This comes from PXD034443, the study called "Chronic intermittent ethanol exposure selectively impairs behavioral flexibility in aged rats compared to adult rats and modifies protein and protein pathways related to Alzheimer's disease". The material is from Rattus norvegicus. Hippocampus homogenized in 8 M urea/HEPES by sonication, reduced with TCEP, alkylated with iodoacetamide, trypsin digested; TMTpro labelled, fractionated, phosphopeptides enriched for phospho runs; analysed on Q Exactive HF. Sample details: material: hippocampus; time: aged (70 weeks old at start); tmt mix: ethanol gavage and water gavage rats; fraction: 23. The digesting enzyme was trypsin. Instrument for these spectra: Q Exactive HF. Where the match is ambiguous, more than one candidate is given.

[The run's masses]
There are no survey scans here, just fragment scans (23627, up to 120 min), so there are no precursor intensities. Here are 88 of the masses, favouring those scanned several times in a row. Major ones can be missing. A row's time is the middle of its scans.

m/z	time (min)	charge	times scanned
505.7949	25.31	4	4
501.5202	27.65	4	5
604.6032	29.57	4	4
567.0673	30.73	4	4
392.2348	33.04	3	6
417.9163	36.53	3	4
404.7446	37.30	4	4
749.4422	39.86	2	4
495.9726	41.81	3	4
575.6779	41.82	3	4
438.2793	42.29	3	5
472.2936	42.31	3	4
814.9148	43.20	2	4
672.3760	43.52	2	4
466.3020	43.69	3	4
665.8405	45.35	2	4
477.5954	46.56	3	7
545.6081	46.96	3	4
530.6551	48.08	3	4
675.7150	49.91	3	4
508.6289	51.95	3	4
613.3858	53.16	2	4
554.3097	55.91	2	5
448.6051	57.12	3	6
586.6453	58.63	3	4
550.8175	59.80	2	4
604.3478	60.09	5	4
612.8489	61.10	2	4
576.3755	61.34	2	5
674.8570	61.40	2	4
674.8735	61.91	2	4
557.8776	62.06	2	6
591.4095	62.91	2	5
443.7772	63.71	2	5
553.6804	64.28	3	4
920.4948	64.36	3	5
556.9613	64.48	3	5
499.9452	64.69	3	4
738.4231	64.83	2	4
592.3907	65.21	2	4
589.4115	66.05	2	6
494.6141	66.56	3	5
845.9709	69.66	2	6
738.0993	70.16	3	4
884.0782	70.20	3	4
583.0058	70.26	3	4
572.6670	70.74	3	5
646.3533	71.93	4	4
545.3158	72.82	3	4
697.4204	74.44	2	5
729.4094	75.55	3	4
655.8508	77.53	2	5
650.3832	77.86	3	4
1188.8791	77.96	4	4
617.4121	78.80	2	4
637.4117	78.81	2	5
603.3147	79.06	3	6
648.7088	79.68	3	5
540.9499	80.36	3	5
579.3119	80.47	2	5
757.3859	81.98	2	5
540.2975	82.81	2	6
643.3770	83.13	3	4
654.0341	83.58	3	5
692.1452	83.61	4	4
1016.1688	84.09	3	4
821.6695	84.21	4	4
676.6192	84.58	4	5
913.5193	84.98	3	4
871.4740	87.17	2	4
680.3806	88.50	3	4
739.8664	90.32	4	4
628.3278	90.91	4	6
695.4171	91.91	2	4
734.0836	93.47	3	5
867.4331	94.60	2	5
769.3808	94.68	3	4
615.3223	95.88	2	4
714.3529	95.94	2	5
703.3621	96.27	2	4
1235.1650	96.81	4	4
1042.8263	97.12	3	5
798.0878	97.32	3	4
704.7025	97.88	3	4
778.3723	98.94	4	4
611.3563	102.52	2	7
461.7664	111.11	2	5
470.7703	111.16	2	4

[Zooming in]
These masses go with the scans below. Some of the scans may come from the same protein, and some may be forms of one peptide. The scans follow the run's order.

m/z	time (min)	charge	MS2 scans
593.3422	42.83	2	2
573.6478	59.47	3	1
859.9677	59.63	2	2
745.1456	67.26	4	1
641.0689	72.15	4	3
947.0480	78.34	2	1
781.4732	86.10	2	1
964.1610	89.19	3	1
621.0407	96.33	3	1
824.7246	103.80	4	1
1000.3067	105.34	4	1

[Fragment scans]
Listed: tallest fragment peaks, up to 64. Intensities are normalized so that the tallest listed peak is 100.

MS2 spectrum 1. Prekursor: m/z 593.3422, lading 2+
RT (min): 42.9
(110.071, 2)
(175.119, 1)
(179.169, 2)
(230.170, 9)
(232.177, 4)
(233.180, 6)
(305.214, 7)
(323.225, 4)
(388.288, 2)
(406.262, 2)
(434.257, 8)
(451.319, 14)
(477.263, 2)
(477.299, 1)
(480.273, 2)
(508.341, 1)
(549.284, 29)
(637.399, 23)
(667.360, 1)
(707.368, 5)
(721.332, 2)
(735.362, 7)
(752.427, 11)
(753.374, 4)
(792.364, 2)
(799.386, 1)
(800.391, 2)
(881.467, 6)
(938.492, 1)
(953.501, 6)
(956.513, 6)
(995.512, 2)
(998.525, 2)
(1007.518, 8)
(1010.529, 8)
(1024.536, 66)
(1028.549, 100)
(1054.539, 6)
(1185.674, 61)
Possible sequences: unidentified

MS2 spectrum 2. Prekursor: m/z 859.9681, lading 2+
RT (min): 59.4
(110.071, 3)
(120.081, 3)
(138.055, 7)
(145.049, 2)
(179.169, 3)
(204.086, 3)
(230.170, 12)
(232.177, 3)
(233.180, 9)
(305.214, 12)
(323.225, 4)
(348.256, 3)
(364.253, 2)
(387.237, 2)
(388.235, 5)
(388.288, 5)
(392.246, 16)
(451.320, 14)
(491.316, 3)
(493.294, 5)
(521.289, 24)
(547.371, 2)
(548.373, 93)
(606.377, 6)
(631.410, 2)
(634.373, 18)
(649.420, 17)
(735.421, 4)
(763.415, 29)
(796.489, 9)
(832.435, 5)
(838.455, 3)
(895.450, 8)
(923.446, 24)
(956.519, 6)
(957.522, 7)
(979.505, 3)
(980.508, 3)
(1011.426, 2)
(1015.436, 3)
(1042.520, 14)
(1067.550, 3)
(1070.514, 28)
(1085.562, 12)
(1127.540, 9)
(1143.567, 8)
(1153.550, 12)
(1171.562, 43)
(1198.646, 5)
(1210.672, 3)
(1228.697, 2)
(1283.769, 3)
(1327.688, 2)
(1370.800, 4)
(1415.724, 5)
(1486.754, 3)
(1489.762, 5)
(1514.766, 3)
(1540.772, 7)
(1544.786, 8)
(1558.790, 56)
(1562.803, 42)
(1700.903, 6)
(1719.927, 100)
Possible sequences: {"(tmtpro)-SEIEC(cam)FTPK(tmtpro)": "confident"}
Ion assignments: 120.081 = F immonium, 305.214 = cleaved tag, 364.253 = a1, 392.246 = b1, 451.320 = y1, 493.294 = a2, 521.289 = b2, 548.373 = y2, 606.377 = a3, 631.410 = y3-H2O, 634.373 = b3, 649.420 = y3, 735.421 = a4, 763.415 = b4, 796.489 = y4, 895.450 = a5, 923.446 = b5, 956.519 = y5, 957.522 = y5+i, 1042.520 = a6, 1067.550 = y6-H2O, 1070.514 = b6, 1085.562 = y6, 1143.567 = a7, 1153.550 = b7-H2O, 1171.562 = b7, 1198.646 = y7, 1327.688 = y8

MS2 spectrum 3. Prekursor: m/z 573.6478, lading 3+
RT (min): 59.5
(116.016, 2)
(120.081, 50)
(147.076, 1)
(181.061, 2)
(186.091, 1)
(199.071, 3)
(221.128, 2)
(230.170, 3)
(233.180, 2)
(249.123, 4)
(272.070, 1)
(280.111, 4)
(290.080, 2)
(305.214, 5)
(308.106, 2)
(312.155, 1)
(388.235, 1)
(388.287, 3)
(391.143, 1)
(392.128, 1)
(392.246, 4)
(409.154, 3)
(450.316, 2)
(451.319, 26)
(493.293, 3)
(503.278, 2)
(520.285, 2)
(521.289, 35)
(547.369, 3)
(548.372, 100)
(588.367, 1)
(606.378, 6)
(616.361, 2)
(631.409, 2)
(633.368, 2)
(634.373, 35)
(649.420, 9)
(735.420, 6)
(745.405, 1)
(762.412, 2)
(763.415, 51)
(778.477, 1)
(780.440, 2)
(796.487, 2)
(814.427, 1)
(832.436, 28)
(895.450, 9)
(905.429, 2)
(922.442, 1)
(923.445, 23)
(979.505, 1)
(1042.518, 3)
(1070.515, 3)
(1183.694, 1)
Same neutral mass as scan 2, at another charge and at about the same time. The peaks in common include that scan's b3, b4, b5, b6, y1, y2, y3 and y4.
Possible sequences: {"(tmtpro)-SEIEC(cam)FTPK(tmtpro)": "confident"}
Ion assignments: 120.081 = F immonium, 221.128 = int FT-CO, 249.123 = int FT, 272.070 = int EC(cam)-H2O, 280.111 = int C(cam)F-CO, 290.080 = int EC(cam), 305.214 = cleaved tag, 308.106 = int C(cam)F, 391.143 = int C(cam)FT-H2O, 392.246 = b1, 409.154 = int C(cam)FT, 451.319 = y1, 493.293 = a2, 503.278 = b2-H2O, 521.289 = b2, 548.372 = y2, 606.378 = a3, 616.361 = b3-H2O, 631.409 = y3-H2O, 634.373 = b3, 649.420 = y3, 735.420 = a4, 745.405 = b4-H2O, 763.415 = b4, 778.477 = y4-H2O, 796.487 = y4, 895.450 = a5, 905.429 = b5-H2O, 923.445 = b5, 1042.518 = a6, 1070.515 = b6

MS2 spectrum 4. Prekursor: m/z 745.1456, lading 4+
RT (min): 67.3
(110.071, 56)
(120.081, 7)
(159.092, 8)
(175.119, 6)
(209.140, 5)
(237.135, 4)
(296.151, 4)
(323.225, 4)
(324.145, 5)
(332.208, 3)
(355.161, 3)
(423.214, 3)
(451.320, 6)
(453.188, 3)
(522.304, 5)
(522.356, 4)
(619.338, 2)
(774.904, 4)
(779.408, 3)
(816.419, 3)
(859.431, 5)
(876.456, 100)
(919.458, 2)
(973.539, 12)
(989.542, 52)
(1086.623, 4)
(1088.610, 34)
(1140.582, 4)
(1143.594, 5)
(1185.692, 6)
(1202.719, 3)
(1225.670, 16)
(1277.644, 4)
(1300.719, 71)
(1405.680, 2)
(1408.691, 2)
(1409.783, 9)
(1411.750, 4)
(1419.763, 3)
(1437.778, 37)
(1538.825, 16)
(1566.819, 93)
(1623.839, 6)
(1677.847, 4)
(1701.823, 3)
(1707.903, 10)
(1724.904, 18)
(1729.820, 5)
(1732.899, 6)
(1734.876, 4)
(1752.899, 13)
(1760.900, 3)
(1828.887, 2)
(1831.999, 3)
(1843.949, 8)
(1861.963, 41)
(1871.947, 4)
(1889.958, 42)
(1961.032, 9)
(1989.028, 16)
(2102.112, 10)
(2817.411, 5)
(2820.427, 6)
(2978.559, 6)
Possible sequences: {"(tmtpro)-TRPAQDLVDHEWHVLPQESIFR": "confident"}
Ion assignments: 110.071 = H immonium, 120.081 = F immonium, 159.092 = W immonium, 175.119 = y1, 209.140 = int HV-CO, 237.135 = int HV, 296.151 = int WH-CO, 324.145 = int WH, 355.161 = int PQE, 423.214 = int WHV, 453.188 = int HEW, 522.304 = y4, 774.904 = b11-H2O²⁺, 779.408 = y6, 859.431 = y7-NH3, 876.456 = y7, 973.539 = b6, 989.542 = y8, 1086.623 = b7, 1088.610 = y9, 1185.692 = b8, 1225.670 = y10, 1277.644 = y21-H2O²⁺, 1300.719 = b9, 1409.783 = a10, 1411.750 = y11, 1419.763 = b10-H2O, 1437.778 = b10, 1538.825 = a11, 1566.819 = b11, 1677.847 = y13, 1724.904 = a12, 1734.876 = b12-H2O, 1752.899 = b12, 1861.963 = a13, 1871.947 = b13-H2O, 1889.958 = b13, 1961.032 = a14, 1989.028 = b14, 2102.112 = b15

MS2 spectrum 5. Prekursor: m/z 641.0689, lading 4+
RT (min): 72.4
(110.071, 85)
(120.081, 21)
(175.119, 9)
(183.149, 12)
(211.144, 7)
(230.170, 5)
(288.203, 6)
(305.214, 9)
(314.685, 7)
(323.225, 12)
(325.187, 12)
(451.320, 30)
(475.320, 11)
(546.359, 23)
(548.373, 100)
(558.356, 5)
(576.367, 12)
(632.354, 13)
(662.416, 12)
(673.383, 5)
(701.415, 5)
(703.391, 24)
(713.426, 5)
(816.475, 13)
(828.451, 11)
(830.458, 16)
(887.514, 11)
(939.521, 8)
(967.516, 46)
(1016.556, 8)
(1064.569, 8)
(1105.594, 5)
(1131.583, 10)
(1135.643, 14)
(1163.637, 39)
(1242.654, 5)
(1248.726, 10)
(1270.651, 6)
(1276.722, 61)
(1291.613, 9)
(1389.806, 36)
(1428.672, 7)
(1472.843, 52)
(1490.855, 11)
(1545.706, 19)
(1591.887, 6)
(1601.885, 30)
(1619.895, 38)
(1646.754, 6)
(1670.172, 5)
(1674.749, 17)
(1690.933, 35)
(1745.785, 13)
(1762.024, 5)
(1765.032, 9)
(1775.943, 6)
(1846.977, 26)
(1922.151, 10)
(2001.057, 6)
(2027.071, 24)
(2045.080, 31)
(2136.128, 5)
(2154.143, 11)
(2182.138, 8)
Possible sequences: {"(tmtpro)-IGTHN(deam)GTFHC(cam)DEALAC(cam)ALLR": "confident"}
Ion assignments: 110.071 = H immonium, 120.081 = F immonium, 175.119 = y1, 288.203 = y2, 305.214 = cleaved tag, 475.320 = b2, 548.373 = a3, 558.356 = b3-H2O, 576.367 = b3, 632.354 = y5, 703.391 = y6, 713.426 = b4, 816.475 = y7, 828.451 = b5, 887.514 = y8, 1016.556 = y9, 1131.583 = y10, 1242.654 = a9, 1270.651 = b9, 1291.613 = y11, 1428.672 = y12, 1545.706 = b11, 1646.754 = a12, 1674.749 = b12, 1745.785 = b13

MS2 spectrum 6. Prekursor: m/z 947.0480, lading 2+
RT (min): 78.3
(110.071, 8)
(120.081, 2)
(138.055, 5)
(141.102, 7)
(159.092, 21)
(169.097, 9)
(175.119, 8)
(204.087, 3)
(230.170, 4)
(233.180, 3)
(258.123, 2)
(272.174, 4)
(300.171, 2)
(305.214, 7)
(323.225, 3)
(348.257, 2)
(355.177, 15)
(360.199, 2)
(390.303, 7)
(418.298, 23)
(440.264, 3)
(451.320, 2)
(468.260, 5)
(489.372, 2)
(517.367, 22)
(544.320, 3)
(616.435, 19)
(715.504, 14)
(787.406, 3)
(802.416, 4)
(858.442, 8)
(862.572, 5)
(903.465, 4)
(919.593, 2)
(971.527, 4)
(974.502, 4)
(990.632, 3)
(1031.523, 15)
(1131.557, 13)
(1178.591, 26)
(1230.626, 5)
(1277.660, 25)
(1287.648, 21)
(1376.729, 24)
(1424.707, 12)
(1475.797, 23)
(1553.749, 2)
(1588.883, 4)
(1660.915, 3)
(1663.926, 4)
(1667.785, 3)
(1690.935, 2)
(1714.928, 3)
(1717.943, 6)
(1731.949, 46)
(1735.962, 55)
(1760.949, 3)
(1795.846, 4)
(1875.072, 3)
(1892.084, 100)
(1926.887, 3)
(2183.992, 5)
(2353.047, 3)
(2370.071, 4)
Possible sequences: {"(tmtpro)-LVVVFGATGAQGGSVAR": "confident"}
Ion assignments: 120.081 = F immonium, 175.119 = y1, 305.214 = cleaved tag, 390.303 = a1, 418.298 = b1, 489.372 = a2, 517.367 = b2, 616.435 = b3, 715.504 = b4, 802.416 = y9, 862.572 = b5, 903.465 = y10, 919.593 = b6, 974.502 = y11, 990.632 = b7, 1031.523 = y12, 1178.591 = y13, 1277.660 = y14, 1376.729 = y15, 1475.797 = y16

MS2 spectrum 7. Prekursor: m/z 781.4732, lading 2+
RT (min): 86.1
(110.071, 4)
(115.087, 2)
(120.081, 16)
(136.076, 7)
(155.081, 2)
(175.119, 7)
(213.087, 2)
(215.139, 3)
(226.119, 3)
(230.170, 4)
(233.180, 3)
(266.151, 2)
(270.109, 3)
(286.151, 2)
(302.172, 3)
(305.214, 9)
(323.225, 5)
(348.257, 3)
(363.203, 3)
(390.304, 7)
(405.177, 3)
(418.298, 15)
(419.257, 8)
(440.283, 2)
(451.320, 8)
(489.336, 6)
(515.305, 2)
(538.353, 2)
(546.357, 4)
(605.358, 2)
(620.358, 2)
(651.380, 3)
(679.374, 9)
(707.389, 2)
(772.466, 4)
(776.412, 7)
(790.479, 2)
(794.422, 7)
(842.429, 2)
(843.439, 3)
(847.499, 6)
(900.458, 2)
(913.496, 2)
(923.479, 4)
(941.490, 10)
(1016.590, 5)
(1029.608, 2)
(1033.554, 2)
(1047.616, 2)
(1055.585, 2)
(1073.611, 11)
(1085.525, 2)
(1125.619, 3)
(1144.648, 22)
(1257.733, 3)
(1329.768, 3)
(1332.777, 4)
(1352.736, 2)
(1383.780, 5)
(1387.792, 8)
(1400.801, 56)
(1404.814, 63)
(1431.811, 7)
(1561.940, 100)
Possible sequences: {"(tmtpro)-IAGPFGLSLVQR": "confident"}
Ion assignments: 120.081 = F immonium, 175.119 = y1, 226.119 = int AGP, 286.151 = y2-NH3, 305.214 = cleaved tag, 390.304 = a1, 418.298 = b1, 489.336 = b2, 546.357 = b3, 772.466 = y7, 790.479 = b5, 847.499 = b6, 1016.590 = y9, 1029.608 = b8-H2O, 1047.616 = b8, 1073.611 = y10, 1144.648 = y11, 1561.940 = parent

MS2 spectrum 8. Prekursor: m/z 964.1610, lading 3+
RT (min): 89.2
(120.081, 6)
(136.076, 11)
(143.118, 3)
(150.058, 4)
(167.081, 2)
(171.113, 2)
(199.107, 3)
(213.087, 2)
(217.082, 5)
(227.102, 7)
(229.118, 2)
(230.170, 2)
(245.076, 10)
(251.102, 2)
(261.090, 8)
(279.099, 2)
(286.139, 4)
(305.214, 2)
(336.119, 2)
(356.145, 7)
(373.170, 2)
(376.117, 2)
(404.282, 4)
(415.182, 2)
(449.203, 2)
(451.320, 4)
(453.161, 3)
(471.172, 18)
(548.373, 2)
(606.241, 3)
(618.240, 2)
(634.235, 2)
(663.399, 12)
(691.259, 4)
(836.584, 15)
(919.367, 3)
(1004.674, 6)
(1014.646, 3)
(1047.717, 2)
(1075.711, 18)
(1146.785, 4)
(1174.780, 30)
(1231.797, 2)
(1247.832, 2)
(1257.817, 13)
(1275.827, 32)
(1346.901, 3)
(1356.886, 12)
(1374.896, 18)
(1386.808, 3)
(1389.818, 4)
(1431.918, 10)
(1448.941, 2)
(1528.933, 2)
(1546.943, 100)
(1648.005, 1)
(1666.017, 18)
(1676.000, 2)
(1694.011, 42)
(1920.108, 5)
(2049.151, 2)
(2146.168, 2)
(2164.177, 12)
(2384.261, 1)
Possible sequences: {"(tmtpro)-VK(tmtpro)PAAVTVGDFPEEDYGLDEM": "confident"}
Ion assignments: 120.081 = F immonium, 136.076 = Y immonium, 143.118 = int AV-CO, 150.058 = y1, 171.113 = int AV, 199.107 = int PE-CO, 217.082 = int ED-CO, 227.102 = int PE, 229.118 = int LD, 245.076 = int ED, 261.090 = y2-H2O, 279.099 = y2, 286.139 = int GLD, 305.214 = cleaved tag, 336.119 = int DYG, 356.145 = int PEE, 373.170 = int TVGD, 376.117 = y3-H2O, 404.282 = b1, 415.182 = int GLDE, 449.203 = int DYGL, 471.172 = int PEED, 634.235 = int PEEDY, 691.259 = int PEEDYG, 836.584 = b2, 1004.674 = b4, 1047.717 = a5, 1075.711 = b5, 1146.785 = a6, 1174.780 = b6, 1247.832 = a7, 1257.817 = b7-H2O, 1275.827 = b7, 1346.901 = a8, 1356.886 = b8-H2O, 1374.896 = b8, 1431.918 = b9, 1528.933 = b10-H2O, 1546.943 = b10, 1666.017 = a11, 1676.000 = b11-H2O, 1694.011 = b11, 1920.108 = b13, 2049.151 = b14, 2146.168 = b15-H2O, 2164.177 = b15, 2384.261 = b17

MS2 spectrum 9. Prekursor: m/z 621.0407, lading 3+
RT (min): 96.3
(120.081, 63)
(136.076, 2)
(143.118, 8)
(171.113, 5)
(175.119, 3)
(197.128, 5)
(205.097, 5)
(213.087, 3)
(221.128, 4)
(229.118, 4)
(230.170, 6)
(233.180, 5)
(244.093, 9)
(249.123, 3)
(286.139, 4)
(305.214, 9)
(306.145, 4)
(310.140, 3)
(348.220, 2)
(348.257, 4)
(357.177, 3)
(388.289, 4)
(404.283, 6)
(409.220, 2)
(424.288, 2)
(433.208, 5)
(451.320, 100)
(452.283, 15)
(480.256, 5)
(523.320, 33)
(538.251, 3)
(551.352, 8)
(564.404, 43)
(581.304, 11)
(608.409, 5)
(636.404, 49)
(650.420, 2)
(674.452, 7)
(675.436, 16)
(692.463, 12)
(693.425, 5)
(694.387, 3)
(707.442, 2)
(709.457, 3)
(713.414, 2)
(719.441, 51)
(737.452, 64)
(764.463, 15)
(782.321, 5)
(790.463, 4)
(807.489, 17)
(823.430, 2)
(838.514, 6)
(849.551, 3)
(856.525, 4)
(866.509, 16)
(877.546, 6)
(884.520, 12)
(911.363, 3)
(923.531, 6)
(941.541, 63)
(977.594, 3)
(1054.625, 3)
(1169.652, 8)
Possible sequences: {"(tmtpro)-FALTFGLDQLK(tmtpro)": "tentative", "(tmtpro)-FALTFGLDQIK(tmtpro)": "tentative"}
Ion assignments under the best match: 120.081 = F immonium, 143.118 = int GL-CO, 171.113 = int GL, 205.097 = int FG, 221.128 = int TF-CO, 229.118 = int LD, 244.093 = int DQ, 249.123 = int TF, 286.139 = int GLD, 305.214 = cleaved tag, 306.145 = int TFG, 357.177 = int LDQ, 424.288 = a1, 433.208 = int FGLD, 451.320 = y1, 452.283 = b1, 523.320 = b2, 564.404 = y2, 608.409 = a3, 636.404 = b3, 674.452 = y3-H2O, 675.436 = y3-NH3, 692.463 = y3, 709.457 = a4, 719.441 = b4-H2O, 737.452 = b4, 790.463 = y4-NH3, 807.489 = y4, 856.525 = a5, 866.509 = b5-H2O, 884.520 = b5, 923.531 = b6-H2O, 941.541 = b6, 977.594 = y6, 1054.625 = b7, 1169.652 = b8

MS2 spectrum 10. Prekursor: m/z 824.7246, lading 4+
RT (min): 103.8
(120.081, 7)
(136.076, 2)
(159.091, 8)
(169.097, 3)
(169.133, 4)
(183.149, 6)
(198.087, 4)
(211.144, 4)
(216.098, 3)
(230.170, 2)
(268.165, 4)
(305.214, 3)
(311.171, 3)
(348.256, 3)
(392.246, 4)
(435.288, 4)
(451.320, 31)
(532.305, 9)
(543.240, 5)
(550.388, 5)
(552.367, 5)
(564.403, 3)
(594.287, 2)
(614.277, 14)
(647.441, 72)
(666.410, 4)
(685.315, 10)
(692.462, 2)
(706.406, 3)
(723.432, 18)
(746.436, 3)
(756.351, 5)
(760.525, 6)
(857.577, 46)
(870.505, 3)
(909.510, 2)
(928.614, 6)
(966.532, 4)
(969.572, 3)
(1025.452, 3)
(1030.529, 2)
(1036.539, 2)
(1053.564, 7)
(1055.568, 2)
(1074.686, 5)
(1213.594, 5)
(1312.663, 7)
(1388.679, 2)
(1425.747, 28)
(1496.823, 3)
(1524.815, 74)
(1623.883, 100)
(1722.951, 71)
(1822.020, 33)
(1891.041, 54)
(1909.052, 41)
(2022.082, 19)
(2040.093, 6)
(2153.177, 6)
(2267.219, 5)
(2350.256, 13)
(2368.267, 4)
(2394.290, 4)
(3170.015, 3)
Possible sequences: {"(tmtpro)-EC(cam)PPGRPDVLVVVVSMLNTAPLPVK(tmtpro)": "confident"}
Ion assignments: 169.097 = int AP, 183.149 = int PL-CO, 198.087 = int NT-H2O, 211.144 = int PL, 216.098 = int NT, 305.214 = cleaved tag, 451.320 = y1, 550.388 = y2, 594.287 = b2, 647.441 = y3, 760.525 = y4, 857.577 = y5, 928.614 = y6, 1213.594 = b8, 1312.663 = b9, 1425.747 = b10, 1496.823 = a11, 1524.815 = b11, 1623.883 = b12, 1722.951 = b13, 1822.020 = b14, 1891.041 = b15-H2O, 1909.052 = b15, 2022.082 = b16-H2O, 2040.093 = b16, 2153.177 = b17, 2267.219 = b18, 2350.256 = b19-H2O, 2368.267 = b19

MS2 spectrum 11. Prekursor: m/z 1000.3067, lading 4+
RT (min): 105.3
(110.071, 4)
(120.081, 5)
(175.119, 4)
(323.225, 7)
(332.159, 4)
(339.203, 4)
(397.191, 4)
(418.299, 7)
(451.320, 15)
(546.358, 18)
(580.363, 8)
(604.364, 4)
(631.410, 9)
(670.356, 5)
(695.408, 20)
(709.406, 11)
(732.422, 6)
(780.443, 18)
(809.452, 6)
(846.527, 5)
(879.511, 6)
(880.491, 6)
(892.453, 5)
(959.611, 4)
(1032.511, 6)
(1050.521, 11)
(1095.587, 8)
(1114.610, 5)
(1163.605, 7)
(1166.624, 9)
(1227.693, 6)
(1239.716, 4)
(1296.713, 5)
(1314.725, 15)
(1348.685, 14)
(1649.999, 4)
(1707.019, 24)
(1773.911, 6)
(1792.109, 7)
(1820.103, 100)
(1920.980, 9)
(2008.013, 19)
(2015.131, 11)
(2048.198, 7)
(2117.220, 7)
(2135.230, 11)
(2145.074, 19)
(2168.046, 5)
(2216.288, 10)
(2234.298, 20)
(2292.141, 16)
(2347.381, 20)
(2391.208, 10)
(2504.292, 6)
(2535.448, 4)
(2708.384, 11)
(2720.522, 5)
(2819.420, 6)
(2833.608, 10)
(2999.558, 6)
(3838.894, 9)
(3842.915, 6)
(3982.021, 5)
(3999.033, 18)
Possible sequences: {"(tmtpro)-LQPPSGTELSPFSPIQPPAAITQVMLLANPM(ox)K(tmtpro)": "fairly confident"}
Ion assignments: 120.081 = F immonium, 418.299 = b1, 451.320 = y1, 546.358 = b2, 631.410 = y3-CH4SO, 695.408 = y3, 809.452 = y4, 880.491 = y5, 1114.610 = b8, 1227.693 = b9, 1296.713 = b10-H2O, 1314.725 = b10, 2015.131 = y16

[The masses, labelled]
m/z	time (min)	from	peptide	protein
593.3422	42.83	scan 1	unknown	-
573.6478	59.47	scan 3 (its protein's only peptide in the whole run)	(tmtpro)-SEIEC(cam)FTPK(tmtpro)	Grm5 (rests on one peptide)
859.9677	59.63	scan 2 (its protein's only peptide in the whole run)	(tmtpro)-SEIEC(cam)FTPK(tmtpro)	Grm5 (rests on one peptide)
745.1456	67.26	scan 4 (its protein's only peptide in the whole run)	(tmtpro)-TRPAQDLVDHEWHVLPQESIFR	Ache (rests on one peptide)
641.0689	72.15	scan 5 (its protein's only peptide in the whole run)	(tmtpro)-IGTHN(deam)GTFHC(cam)DEALAC(cam)ALLR	Myg1 (rests on one peptide)
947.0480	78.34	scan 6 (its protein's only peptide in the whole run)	(tmtpro)-LVVVFGATGAQGGSVAR	Nmral1 (rests on one peptide)
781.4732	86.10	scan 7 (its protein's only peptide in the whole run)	(tmtpro)-IAGPFGLSLVQR	Abhd5 (rests on one peptide)
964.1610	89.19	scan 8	(tmtpro)-VK(tmtpro)PAAVTVGDFPEEDYGLDEM	Tbcb
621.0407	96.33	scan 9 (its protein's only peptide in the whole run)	(tmtpro)-FALTFGLDQLK(tmtpro) (I or L uncertain)	Stag2 (rests on one peptide)
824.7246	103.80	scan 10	(tmtpro)-EC(cam)PPGRPDVLVVVVSMLNTAPLPVK(tmtpro)	Gga3
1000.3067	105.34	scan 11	(tmtpro)-LQPPSGTELSPFSPIQPPAAITQVMLLANPM(ox)K(tmtpro)	Gga3

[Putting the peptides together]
- Scans 10 and 11: 2 peptides of ADP-ribosylation factor-binding protein GGA3 (Gga3, A0A0G2JV04). These scans cover residues 620-644 and 660-691 of its 727 residues.